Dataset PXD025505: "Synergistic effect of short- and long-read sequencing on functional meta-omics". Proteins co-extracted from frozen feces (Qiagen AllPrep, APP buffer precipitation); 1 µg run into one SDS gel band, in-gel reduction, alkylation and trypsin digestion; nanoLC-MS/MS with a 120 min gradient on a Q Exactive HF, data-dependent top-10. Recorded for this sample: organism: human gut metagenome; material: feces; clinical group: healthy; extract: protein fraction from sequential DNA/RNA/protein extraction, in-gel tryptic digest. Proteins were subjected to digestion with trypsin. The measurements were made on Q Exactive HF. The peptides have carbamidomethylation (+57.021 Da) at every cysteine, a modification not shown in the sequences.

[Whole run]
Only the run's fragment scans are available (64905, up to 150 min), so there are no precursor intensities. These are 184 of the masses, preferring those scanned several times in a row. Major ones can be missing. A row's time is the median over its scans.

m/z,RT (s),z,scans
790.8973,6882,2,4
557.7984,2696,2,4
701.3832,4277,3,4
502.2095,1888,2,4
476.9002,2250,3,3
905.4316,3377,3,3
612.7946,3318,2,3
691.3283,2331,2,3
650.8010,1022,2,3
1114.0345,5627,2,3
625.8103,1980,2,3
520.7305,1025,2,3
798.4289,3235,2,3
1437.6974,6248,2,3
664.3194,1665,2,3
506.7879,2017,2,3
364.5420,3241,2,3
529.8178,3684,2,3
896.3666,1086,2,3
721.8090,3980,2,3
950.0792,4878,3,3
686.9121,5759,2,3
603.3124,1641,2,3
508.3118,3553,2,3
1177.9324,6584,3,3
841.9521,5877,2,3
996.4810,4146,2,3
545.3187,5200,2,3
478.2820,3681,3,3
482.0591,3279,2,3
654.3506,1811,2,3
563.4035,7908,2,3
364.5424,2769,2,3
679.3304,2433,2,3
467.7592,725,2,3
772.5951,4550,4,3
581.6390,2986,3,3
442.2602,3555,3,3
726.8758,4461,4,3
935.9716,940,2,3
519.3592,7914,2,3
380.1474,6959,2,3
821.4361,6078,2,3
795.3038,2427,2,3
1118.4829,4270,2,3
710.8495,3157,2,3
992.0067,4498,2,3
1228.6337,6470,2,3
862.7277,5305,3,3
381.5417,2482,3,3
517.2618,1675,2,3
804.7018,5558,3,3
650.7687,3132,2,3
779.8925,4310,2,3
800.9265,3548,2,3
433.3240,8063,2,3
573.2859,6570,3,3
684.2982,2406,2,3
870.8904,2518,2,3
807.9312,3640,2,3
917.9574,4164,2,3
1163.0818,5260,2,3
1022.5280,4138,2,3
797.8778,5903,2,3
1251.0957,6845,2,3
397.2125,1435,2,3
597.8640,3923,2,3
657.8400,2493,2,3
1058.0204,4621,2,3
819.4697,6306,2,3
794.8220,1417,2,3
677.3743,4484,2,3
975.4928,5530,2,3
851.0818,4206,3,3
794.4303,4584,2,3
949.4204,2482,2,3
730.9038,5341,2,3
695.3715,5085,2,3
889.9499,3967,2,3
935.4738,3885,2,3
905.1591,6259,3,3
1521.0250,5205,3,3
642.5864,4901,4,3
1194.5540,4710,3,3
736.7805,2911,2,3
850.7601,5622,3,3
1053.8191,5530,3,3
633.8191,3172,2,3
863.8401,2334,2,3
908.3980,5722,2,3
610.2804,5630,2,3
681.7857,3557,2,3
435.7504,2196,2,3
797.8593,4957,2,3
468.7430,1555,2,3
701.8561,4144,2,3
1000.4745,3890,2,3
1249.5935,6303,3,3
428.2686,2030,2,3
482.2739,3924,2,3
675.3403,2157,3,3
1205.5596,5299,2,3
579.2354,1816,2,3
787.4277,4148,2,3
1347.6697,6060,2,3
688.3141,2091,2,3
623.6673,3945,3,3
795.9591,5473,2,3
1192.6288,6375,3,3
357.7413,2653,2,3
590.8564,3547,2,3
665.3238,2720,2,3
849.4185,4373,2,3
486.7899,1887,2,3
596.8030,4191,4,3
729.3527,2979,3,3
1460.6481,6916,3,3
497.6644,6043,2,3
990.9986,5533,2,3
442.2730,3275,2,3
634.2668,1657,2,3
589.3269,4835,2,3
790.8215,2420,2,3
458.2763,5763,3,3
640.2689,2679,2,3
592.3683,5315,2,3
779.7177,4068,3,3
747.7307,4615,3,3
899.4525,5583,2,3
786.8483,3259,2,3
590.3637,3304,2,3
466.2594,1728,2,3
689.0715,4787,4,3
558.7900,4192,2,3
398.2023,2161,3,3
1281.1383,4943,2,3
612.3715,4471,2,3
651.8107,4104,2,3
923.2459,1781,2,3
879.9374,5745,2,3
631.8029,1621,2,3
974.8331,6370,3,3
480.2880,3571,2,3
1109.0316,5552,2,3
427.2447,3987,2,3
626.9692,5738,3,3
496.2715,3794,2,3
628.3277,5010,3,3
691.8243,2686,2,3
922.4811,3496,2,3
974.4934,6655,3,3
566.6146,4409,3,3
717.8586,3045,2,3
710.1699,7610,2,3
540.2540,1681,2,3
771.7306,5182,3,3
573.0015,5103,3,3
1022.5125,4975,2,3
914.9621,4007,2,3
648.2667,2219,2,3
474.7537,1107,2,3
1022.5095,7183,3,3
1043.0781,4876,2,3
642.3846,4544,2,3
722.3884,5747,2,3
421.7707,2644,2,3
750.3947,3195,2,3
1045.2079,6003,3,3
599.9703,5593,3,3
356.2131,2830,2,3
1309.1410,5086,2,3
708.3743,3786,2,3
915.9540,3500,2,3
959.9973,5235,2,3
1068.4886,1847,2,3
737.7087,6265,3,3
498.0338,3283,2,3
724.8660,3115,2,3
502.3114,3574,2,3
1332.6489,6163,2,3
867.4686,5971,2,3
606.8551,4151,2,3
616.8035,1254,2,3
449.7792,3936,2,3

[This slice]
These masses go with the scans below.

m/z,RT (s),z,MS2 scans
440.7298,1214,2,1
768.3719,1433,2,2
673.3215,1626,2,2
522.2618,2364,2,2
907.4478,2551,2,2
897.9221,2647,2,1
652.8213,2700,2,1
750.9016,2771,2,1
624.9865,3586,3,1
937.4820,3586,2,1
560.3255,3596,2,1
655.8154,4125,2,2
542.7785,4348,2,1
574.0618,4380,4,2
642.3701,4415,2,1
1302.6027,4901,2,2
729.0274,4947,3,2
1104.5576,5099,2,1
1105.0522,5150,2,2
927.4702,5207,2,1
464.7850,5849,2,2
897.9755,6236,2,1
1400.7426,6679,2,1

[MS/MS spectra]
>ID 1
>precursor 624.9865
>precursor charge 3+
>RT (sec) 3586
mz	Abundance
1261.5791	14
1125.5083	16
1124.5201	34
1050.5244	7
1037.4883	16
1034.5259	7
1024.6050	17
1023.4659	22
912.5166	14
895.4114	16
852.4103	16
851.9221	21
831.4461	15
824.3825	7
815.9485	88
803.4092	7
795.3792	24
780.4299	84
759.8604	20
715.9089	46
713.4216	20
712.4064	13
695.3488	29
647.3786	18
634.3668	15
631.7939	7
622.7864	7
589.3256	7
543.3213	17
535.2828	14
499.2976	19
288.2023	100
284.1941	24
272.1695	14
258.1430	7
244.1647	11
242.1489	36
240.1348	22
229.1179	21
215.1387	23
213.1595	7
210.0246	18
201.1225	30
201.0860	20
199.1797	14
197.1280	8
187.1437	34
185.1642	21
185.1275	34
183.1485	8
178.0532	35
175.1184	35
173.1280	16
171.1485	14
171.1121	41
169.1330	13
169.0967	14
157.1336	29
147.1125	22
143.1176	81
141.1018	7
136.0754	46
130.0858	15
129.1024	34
Best candidate: GILASVAHTQAEYEDIR [very high, 99%]
Matched peaks:
  136.0754 Y immonium
  143.1176 a2
  171.1121 b2
  175.1184 y1
  240.1348 int(ASV-18)
  258.1430 int(ASV)
  284.1941 b3
  288.2023 y2
  759.8604 y13^2+
  795.3792 y14^2+
  824.3825 y6
  851.9221 y15^2+
  895.4114 y7
  1023.4659 y8
  1124.5201 y9
  1261.5791 y10

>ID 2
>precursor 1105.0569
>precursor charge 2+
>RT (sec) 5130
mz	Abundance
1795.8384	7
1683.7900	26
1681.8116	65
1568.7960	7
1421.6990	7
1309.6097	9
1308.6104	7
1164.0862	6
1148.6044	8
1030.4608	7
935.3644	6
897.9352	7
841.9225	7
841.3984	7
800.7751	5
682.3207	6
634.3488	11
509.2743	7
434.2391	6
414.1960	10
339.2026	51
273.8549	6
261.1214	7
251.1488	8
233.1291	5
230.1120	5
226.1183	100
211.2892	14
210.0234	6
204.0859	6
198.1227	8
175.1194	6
Best candidate: STPQLPYLCGEQTVSITWK selected as M+1 [high, 90%]
Matched peaks:
  339.2026 int(PQL)
  414.1960 b4
  434.2391 y3
  509.2743 b5-18
  634.3488 y5
  841.3984 y14^2+
  897.9352 y15^2+
  1148.6044 y10
  1308.6104 y11
  1309.6097 y11 iso1
  1421.6990 y12
  1681.8116 y14

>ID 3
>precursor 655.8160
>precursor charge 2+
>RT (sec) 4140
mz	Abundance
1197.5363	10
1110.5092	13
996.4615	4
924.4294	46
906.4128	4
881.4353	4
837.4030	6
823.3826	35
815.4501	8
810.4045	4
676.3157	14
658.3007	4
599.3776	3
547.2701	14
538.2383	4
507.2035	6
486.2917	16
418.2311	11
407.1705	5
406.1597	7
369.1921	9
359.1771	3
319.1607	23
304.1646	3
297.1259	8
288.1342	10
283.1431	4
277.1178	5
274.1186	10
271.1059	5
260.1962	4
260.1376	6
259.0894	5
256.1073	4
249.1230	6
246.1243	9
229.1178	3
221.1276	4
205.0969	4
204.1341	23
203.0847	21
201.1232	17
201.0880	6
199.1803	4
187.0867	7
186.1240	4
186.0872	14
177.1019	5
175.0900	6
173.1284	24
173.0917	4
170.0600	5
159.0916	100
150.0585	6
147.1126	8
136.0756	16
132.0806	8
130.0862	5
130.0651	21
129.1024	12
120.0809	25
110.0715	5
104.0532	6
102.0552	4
Best candidate: LSWTFEEVDGK [high, 90%]
Matched peaks:
  102.0552 E immonium
  120.0809 F immonium
  129.1024 y1-18
  130.0862 y1-17
  147.1126 y1
  159.0916 W immonium
  173.1284 a2
  186.1240 y2-18
  201.1232 b2
  204.1341 y2
  221.1276 int(TF-28)
  229.1178 int(EV)
  246.1243 int(SW-28)
  249.1230 int(TF)
  256.1073 int(SW-18)
  260.1376 int(WT-28)
  274.1186 int(SW)
  277.1178 int(FE)
  288.1342 int(WT)
  319.1607 y3
  369.1921 b3-18
  406.1597 int(FEE)
  418.2311 y4
  547.2701 y5
  658.3007 y6-18
  676.3157 y6
  823.3826 y7
  906.4128 y8-18
  924.4294 y8
  1110.5092 y9
  1197.5363 y10

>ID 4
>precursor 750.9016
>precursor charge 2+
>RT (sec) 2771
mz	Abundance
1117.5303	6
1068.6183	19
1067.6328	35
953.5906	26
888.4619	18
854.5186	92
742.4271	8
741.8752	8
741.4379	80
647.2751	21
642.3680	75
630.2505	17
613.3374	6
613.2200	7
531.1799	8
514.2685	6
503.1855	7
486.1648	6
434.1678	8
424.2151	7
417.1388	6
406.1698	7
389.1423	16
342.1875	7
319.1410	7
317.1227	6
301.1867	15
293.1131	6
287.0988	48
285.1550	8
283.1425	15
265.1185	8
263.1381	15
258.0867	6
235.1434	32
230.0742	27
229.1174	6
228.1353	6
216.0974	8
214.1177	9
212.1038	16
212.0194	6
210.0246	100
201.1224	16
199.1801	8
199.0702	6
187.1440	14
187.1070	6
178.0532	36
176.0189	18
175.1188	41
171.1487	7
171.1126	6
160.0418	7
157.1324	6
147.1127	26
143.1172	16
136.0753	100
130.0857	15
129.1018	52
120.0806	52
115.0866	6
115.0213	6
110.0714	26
Best candidate: DNGFNVIVGQRPGK [very high, 99%]
Matched peaks:
  120.0806 F immonium
  129.1018 y1-18
  130.0857 y1-17
  147.1127 y1
  187.1070 y2-17
  214.1177 int(NV)
  230.0742 b2
  285.1550 int(VGQ)
  287.0988 b3
  301.1867 y3
  319.1410 int(NGF)
  342.1875 int(GQR)
  406.1698 a4
  417.1388 b4-17
  434.1678 b4
  531.1799 b5-17
  630.2505 b6-17
  642.3680 y6
  647.2751 b6
  741.4379 y7
  854.5186 y8
  953.5906 y9
  1067.6328 y10

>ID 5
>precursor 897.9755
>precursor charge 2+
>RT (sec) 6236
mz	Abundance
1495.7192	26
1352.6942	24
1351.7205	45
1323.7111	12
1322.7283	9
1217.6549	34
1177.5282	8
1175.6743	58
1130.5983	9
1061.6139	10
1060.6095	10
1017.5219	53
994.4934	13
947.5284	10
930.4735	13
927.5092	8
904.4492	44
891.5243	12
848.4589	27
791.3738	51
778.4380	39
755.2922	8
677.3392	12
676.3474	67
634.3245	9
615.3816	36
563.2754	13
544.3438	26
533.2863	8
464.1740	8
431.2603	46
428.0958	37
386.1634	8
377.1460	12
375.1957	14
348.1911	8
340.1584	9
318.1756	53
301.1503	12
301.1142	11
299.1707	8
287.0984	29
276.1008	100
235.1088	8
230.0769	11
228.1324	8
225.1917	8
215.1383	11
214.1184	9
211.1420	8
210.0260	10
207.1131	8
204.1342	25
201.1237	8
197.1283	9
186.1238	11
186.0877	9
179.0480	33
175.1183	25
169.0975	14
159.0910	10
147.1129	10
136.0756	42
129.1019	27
Best candidate: VGGGDSFGGGLIYALLNGK [very high, 99%]
Matched peaks:
  129.1019 a2
  136.0756 Y immonium
  147.1129 y1
  186.1238 a3
  204.1342 y2
  214.1184 b3
  228.1324 int(GGL)
  230.0769 int(GGD)
  287.0984 int(GGGD)
  301.1503 y3-17
  318.1756 y3
  348.1911 int(IYA)
  386.1634 b5
  431.2603 y4
  544.3438 y5
  615.3816 y6
  778.4380 y7
  891.5243 y8
  1175.6743 y12
  1322.7283 y13

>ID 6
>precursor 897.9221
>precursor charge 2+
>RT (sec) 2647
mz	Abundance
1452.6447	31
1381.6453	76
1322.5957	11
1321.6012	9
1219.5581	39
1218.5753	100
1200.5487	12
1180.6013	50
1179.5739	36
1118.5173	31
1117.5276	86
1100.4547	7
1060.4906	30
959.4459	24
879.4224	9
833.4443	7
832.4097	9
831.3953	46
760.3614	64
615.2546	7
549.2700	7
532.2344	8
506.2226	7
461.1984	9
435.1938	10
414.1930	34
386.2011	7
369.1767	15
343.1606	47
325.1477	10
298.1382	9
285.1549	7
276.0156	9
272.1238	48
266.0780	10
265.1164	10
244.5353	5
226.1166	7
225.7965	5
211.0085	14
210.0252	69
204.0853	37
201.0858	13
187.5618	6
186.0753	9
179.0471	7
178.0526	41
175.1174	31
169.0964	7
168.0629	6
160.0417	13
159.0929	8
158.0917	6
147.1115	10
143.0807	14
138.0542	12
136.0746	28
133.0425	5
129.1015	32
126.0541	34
Best candidate: AAEAAYTGTQAPVEEMR [very high, 99%]
Matched peaks:
  136.0746 Y immonium
  143.0807 b2
  158.0917 y1-17
  169.0964 int(AP)
  175.1174 y1
  201.0858 int(AE)
  265.1164 int(YT)
  272.1238 b3
  325.1477 b4-18
  343.1606 b4
  386.2011 a5
  414.1930 b5
  435.1938 y3
  760.3614 y6
  831.3953 y7
  959.4459 y8
  1060.4906 y9
  1117.5276 y10
  1200.5487 y11-18
  1218.5753 y11
  1381.6453 y12
  1452.6447 y13

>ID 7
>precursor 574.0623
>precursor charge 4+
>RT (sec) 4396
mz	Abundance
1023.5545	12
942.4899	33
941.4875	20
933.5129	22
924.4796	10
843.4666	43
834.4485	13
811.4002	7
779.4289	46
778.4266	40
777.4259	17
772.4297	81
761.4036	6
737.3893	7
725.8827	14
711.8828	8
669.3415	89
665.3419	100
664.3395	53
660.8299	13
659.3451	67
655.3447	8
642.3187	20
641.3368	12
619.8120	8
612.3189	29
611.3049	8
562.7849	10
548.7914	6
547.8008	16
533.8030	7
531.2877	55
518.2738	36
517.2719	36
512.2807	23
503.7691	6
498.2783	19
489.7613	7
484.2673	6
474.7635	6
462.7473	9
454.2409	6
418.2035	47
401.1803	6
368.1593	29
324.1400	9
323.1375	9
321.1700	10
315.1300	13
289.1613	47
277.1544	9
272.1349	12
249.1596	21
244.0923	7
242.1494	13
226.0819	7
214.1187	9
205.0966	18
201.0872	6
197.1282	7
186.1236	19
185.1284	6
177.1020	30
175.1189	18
Best candidate: RPDKDAQLVAENIALQLENR [very high, 99%]
Matched peaks:
  175.1189 y1
  185.1284 int(IA)
  201.0872 int(AE)
  226.0819 int(EN-18)
  242.1494 int(QL)
  244.0923 int(EN)
  272.1349 y2-17
  289.1613 y2
  315.1300 int(DAQ)
  321.1700 y5-18^2+
  401.1803 y3-17
  418.2035 y3
  462.7473 b8^2+
  503.7691 b9-17^2+
  512.2807 b9^2+
  531.2877 y4
  547.8008 b10^2+
  641.3368 y5-18
  642.3187 y5-17
  659.3451 y5
  660.8299 b12-17^2+
  665.3419 b6-18
  669.3415 b12^2+
  725.8827 b13^2+
  761.4036 b14^2+
  772.4297 y6
  811.4002 b7
  843.4666 y7
  924.4796 b8
  1023.5545 b9
Further peaks fit a co-eluting peptide: GFYLFVEGGR (2+), giving b2 205.0966, b3 368.1593, y5 517.2719, y6 664.3395, y7 777.4259

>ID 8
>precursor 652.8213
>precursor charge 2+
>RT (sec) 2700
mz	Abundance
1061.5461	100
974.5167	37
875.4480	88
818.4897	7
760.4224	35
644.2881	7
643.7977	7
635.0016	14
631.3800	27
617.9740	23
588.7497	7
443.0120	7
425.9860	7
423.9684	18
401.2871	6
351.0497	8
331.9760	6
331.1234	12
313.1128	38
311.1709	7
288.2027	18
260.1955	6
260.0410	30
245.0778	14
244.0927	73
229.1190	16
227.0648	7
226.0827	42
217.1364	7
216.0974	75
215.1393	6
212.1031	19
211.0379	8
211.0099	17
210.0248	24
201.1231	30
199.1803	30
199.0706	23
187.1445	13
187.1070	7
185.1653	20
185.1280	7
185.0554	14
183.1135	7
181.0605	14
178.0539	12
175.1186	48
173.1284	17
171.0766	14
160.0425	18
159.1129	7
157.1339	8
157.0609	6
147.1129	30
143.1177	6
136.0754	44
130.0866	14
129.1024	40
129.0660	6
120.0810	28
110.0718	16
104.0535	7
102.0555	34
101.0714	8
Best candidate: NESVDETEILR [very high, 99%]
Matched peaks:
  102.0555 E immonium
  159.1129 int(SV-28)
  175.1186 y1
  187.1070 int(SV)
  216.0974 a2
  226.0827 b2-18
  227.0648 b2-17
  244.0927 b2
  245.0778 int(DE)
  288.2027 y2
  313.1128 b3-18
  331.1234 b3
  401.2871 y3
  631.3800 y5
  760.4224 y6
  875.4480 y7
  974.5167 y8
  1061.5461 y9

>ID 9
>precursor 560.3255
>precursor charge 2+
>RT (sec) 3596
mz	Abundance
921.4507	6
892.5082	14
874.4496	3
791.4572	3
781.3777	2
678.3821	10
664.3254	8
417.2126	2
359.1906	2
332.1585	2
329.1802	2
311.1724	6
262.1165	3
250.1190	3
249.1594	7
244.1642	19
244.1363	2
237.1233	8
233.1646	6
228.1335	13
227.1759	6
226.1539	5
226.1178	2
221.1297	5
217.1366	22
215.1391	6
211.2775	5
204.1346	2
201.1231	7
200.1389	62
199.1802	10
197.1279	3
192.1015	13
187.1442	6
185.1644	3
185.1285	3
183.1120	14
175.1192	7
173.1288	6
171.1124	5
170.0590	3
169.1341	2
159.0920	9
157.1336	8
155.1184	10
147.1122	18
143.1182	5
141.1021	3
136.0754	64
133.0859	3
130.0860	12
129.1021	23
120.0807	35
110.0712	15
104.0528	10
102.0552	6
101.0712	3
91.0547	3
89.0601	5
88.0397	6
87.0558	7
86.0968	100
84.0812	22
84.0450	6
Best candidate: NITLGYTLPK [high, 95%]
Matched peaks:
  84.0812 K-17 immonium
  86.0968 L/I immonium
  87.0558 a1
  129.1021 y1-18
  130.0860 y1-17
  136.0754 Y immonium
  143.1182 int(LG-28)
  147.1122 y1
  171.1124 int(LG)
  187.1442 int(IT-28)
  197.1279 int(IT-18)
  200.1389 a2
  215.1391 int(IT)
  226.1539 y2-18
  228.1335 b2
  244.1642 y2
  311.1724 b3-18
  329.1802 b3
  678.3821 y6
  791.4572 y7
  892.5082 y8

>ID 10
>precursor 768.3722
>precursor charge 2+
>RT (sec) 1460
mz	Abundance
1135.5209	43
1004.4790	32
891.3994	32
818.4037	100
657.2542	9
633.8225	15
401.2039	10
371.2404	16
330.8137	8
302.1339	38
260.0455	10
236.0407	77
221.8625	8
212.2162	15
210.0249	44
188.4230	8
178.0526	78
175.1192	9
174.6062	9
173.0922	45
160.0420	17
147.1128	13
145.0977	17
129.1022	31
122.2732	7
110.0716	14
Best candidate: TAEVMIEKEDNEK [high, 90%]
Matched peaks:
  129.1022 y1-18
  145.0977 a2
  147.1128 y1
  173.0922 b2
  302.1339 b3
  401.2039 b4
  891.3994 y7
  1004.4790 y8
  1135.5209 y9

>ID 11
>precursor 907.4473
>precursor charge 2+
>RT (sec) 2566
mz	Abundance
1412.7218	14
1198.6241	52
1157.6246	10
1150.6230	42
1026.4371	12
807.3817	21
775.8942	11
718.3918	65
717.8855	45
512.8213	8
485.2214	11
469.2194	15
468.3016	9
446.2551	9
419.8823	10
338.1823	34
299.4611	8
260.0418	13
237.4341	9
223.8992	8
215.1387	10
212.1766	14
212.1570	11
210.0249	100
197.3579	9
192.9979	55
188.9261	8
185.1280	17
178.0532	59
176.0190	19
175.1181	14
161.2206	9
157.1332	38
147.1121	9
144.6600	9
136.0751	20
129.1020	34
Best candidate: no confident match

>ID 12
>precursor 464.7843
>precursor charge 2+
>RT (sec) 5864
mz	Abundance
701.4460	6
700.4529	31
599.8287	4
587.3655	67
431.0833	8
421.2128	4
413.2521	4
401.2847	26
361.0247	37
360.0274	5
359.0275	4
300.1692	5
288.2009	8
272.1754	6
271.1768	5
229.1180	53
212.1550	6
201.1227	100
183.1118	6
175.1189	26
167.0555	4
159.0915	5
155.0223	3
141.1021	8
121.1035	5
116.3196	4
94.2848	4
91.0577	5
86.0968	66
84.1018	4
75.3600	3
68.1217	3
Best candidate: no confident match

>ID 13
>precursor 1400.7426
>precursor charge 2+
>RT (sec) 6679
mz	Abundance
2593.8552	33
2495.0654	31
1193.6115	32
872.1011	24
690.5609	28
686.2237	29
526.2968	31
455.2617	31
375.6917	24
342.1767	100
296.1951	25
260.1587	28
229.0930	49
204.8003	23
Best candidate: GGNIIALAAELYASDHVPYLLEMIAR [very low, 30%]; else NNILAQAGQSMLAQANQSTQGVLSLLQ selected as M+2 [very low, 25%]; else other [low, 45%]
Matched peaks, assuming the first:
  229.0930 b3
  342.1767 b4
  455.2617 b5
  526.2968 b6

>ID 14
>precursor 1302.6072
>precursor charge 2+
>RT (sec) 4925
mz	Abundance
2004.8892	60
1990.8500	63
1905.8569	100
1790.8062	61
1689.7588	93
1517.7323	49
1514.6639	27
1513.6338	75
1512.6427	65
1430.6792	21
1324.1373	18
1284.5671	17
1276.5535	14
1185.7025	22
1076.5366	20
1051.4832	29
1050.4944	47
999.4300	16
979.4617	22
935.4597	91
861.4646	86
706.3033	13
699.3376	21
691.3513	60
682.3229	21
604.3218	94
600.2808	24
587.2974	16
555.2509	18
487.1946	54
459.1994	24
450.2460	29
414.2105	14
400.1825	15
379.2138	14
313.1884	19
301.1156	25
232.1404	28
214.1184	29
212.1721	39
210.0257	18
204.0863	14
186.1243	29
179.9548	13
Best candidate: ADNWLVDTGDSEPQSQGLSPFGQR [very high, 98%]
Matched peaks:
  301.1156 b3
  414.2105 int(NWL)
  459.1994 a4
  487.1946 b4
  587.2974 y5-17
  600.2808 b5
  604.3218 y5
  682.3229 b6-17
  691.3513 y6
  699.3376 b6
  861.4646 y8
  1050.4944 y20-18^2+
  1076.5366 y10
  1430.6792 y13
  1517.7323 y14
  1689.7588 y16
  1790.8062 y17
  1905.8569 y18
  2004.8892 y19

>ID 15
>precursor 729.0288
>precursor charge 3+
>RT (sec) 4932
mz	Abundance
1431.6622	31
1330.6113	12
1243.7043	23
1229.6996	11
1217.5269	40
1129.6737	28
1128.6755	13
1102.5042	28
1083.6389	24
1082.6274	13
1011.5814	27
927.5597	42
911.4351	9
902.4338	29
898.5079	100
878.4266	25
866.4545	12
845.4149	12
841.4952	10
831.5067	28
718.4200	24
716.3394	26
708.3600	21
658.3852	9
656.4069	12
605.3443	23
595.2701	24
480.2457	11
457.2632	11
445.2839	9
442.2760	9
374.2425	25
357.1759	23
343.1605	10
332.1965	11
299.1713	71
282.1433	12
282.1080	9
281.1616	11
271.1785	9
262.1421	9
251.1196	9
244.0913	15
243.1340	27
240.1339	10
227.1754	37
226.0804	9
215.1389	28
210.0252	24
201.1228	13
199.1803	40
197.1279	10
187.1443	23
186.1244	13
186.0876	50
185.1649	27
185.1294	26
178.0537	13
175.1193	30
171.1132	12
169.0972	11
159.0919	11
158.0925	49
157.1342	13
Best candidate: NALLENVTLDAEGHIDFADK [very high, 99%]
Matched peaks:
  158.0925 a2
  186.0876 b2
  262.1421 y2
  271.1785 a3
  281.1616 b3-18
  282.1433 b3-17
  299.1713 b3
  343.1605 int(ENV)
  357.1759 int(LEN)
  480.2457 y4
  595.2701 y5
  708.3600 y6
  716.3394 y13^2+
  845.4149 y7
  878.4266 y16-18^2+
  902.4338 y8
  1102.5042 y10
  1217.5269 y11
  1330.6113 y12
  1431.6622 y13

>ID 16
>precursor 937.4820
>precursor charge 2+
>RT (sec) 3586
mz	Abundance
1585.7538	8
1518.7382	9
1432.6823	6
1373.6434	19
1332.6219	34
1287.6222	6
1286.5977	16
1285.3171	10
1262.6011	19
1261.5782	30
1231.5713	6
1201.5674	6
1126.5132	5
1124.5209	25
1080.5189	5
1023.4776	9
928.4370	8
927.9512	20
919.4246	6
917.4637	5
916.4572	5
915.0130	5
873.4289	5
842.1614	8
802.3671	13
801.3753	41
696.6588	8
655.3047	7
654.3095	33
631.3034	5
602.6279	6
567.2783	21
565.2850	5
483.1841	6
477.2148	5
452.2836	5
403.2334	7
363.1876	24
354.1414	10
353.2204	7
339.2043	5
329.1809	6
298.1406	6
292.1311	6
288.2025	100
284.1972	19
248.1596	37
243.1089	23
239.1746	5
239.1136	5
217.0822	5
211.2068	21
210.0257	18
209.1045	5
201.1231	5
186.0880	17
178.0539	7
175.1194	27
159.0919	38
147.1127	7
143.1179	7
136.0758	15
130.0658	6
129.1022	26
Best candidate: GILASVAHTQAEYEDIR selected as M+1 [very high, 99%]
Matched peaks:
  136.0758 Y immonium
  143.1179 a2
  175.1194 y1
  284.1972 b3
  288.2025 y2
  329.1809 int(ASVA)
  403.2334 y3
  631.3034 y10^2+
  1023.4776 y8
  1124.5209 y9
  1261.5782 y10
  1332.6219 y11
  1518.7382 y13
  1585.7538 b15

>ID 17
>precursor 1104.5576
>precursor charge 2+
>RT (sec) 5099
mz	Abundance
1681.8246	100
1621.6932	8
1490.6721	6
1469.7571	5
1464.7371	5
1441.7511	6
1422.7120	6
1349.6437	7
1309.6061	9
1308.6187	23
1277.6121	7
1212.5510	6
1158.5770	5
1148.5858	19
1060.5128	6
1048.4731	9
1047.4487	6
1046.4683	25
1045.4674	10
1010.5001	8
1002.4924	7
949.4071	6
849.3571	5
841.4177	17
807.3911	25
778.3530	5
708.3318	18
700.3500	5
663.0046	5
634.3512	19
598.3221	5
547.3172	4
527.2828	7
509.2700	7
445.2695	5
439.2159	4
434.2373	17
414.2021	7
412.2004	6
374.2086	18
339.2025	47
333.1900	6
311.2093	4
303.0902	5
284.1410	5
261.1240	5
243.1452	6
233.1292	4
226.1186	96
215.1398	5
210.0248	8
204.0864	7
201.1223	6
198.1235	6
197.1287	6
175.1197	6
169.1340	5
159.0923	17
Best candidate: STPQLPYLCGEQTVSITWK [very high, 99%]
Matched peaks:
  159.0923 W immonium
  333.1900 y2
  339.2025 int(PQL)
  414.2021 b4
  434.2373 y3
  509.2700 b5-18
  527.2828 b5
  547.3172 y4
  634.3512 y5
  841.4177 y14^2+
  1010.5001 y17^2+
  1060.5128 b9
  1148.5858 y10
  1308.6187 y11
  1681.8246 y14

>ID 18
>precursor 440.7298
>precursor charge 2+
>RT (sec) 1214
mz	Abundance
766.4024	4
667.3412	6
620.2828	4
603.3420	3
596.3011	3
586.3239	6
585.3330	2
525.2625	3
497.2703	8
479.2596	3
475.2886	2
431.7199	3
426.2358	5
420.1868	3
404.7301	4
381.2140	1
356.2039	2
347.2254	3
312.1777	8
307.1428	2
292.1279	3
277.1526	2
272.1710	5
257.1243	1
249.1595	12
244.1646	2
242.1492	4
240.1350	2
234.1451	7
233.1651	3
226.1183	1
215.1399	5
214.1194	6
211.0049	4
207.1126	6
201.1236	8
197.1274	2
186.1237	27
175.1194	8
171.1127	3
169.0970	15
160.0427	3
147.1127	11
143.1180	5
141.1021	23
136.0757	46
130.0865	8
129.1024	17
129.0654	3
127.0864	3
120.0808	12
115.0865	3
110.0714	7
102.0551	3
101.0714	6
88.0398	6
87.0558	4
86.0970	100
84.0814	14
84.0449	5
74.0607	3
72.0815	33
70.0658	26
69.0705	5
Best candidate: NVAAGSFSK [very high, 99%]
Matched peaks:
  72.0815 V immonium
  84.0814 K-17 immonium
  87.0558 a1
  120.0808 F immonium
  129.1024 y1-18
  130.0865 y1-17
  147.1127 y1
  186.1237 a2
  214.1194 b2
  234.1451 y2
  242.1492 int(VAA)
  292.1279 int(GSF)
  381.2140 y3
  431.7199 precursor-18^2+
  525.2625 y5
  596.3011 y6
  667.3412 y7
  766.4024 y8

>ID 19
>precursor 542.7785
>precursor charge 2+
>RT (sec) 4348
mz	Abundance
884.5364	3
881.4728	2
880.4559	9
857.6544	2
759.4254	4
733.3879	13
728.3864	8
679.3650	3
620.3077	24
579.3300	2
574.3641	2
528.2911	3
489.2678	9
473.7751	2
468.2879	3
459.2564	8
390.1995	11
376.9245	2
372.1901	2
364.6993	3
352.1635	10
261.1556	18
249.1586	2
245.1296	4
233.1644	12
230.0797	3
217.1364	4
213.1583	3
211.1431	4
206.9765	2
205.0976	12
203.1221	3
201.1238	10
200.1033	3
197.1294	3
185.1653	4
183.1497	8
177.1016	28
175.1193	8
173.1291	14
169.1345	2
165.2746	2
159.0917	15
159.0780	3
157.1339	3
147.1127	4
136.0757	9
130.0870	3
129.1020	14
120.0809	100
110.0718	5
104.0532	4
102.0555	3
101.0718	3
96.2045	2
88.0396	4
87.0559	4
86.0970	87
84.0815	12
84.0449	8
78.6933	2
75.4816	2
Best candidate: GFFLMVEGGK [very high, 99%]
Matched peaks:
  84.0449 E-18 immonium
  84.0815 K-17 immonium
  86.0970 L/I immonium
  102.0555 E immonium
  104.0532 M immonium
  120.0809 F immonium
  129.1020 y1-18
  130.0870 y1-17
  147.1127 y1
  177.1016 a2
  205.0976 b2
  217.1364 int(LM-28)
  245.1296 int(LM)
  261.1556 y3
  352.1635 b3
  372.1901 y4-18
  390.1995 y4
  489.2678 y5
  620.3077 y6
  733.3879 y7
  880.4559 y8

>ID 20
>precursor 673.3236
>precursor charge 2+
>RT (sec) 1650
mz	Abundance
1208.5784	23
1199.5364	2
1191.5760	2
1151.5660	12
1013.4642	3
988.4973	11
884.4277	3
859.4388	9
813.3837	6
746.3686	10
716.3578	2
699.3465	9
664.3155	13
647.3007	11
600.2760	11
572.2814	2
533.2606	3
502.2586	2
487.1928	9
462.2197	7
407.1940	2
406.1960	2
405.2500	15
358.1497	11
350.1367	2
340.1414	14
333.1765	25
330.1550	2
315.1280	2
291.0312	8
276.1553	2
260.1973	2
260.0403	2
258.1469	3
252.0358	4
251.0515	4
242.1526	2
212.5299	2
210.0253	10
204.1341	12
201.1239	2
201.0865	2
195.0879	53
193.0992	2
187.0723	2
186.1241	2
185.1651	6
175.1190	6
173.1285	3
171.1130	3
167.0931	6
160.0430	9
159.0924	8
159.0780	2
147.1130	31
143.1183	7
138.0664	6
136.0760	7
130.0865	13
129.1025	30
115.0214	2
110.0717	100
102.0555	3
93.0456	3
Best candidate: no reliable match

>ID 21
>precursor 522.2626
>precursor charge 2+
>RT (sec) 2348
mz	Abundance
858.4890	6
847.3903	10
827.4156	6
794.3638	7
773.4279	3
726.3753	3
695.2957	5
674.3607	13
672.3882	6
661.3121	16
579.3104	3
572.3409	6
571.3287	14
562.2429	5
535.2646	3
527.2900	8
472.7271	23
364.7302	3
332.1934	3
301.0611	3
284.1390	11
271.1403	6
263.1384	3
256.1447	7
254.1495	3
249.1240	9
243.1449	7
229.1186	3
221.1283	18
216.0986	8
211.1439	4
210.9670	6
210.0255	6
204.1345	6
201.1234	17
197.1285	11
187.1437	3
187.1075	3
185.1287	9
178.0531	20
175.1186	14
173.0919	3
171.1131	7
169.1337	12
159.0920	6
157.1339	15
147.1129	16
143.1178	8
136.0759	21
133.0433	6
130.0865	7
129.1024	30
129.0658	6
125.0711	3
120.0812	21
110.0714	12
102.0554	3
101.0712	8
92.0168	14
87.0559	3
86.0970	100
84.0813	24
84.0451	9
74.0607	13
Best candidate: VPWVDDQGK [very high, 99%]
Matched peaks:
  84.0451 Q-17 immonium
  84.0813 K-17 immonium
  101.0712 Q immonium
  129.1024 y1-18
  130.0865 y1-17
  147.1129 y1
  159.0920 W immonium
  169.1337 a2
  187.1075 y2-17
  197.1285 b2
  204.1345 y2
  332.1934 y3
  472.7271 y8^2+
  562.2429 y5
  661.3121 y6
  847.3903 y7

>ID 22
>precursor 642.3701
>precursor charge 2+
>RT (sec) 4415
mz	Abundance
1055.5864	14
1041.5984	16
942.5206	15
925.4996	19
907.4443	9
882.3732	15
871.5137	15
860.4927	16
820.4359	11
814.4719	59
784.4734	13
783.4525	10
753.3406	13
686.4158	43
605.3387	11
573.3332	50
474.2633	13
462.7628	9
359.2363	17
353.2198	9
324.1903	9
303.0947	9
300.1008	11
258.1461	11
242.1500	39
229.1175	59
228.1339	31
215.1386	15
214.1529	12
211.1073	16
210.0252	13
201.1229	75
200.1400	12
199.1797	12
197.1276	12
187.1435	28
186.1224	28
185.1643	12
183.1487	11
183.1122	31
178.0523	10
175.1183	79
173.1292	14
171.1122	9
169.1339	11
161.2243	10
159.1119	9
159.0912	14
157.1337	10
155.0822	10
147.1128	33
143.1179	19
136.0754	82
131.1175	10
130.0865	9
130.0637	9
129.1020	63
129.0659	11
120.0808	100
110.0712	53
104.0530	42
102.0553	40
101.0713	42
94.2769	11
Best candidate: EVLQQIVDIAR [low, 50%]; else EVLQQIVDLAR [low, 50%]
Matched peaks, assuming the first:
  101.0713 Q immonium
  102.0553 a1
  175.1183 y1
  201.1229 a2
  211.1073 b2-18
  229.1175 b2
  324.1903 b3-18
  359.2363 y3
  462.7628 y8-18^2+
  474.2633 y4
  573.3332 y5
  686.4158 y6
  814.4719 y7
  925.4996 b8
  942.5206 y8

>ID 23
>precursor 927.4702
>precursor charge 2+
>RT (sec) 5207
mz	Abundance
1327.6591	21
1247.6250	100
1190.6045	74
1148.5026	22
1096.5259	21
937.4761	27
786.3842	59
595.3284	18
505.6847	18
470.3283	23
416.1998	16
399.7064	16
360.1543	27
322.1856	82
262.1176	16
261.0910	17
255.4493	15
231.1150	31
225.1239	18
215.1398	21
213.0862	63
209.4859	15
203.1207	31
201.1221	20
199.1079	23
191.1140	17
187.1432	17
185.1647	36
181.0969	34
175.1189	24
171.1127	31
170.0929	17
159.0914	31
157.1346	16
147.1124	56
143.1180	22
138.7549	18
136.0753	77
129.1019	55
Best candidate: VMEFVGPGVSNLSVDFR selected as M+1 [high, 90%]
Matched peaks:
  175.1189 y1
  203.1207 a2
  231.1150 b2
  322.1856 y2
  360.1543 b3
  937.4761 y8
  1190.6045 y11
  1247.6250 y12

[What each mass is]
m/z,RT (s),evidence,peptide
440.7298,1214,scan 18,NVAAGSFSK
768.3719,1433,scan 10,TAEVMIEKEDNEK
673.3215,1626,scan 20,unknown
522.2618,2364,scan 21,VPWVDDQGK
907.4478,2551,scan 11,unknown
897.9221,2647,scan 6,AAEAAYTGTQAPVEEMR
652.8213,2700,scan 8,NESVDETEILR
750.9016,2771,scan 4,DNGFNVIVGQRPGK
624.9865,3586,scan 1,GILASVAHTQAEYEDIR
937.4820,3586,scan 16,GILASVAHTQAEYEDIR selected as M+1
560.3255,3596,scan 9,NITLGYTLPK
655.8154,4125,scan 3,LSWTFEEVDGK
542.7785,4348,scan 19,GFFLMVEGGK
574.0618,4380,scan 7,RPDKDAQLVAENIALQLENR
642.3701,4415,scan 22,EVLQQIVDIAR (I or L uncertain)
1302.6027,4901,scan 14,ADNWLVDTGDSEPQSQGLSPFGQR
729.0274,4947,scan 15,NALLENVTLDAEGHIDFADK
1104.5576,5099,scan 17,STPQLPYLCGEQTVSITWK
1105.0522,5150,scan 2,STPQLPYLCGEQTVSITWK selected as M+1
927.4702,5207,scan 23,VMEFVGPGVSNLSVDFR selected as M+1
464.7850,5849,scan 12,unknown
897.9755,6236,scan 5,VGGGDSFGGGLIYALLNGK
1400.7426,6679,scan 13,GGNIIALAAELYASDHVPYLLEMIAR (only a guess)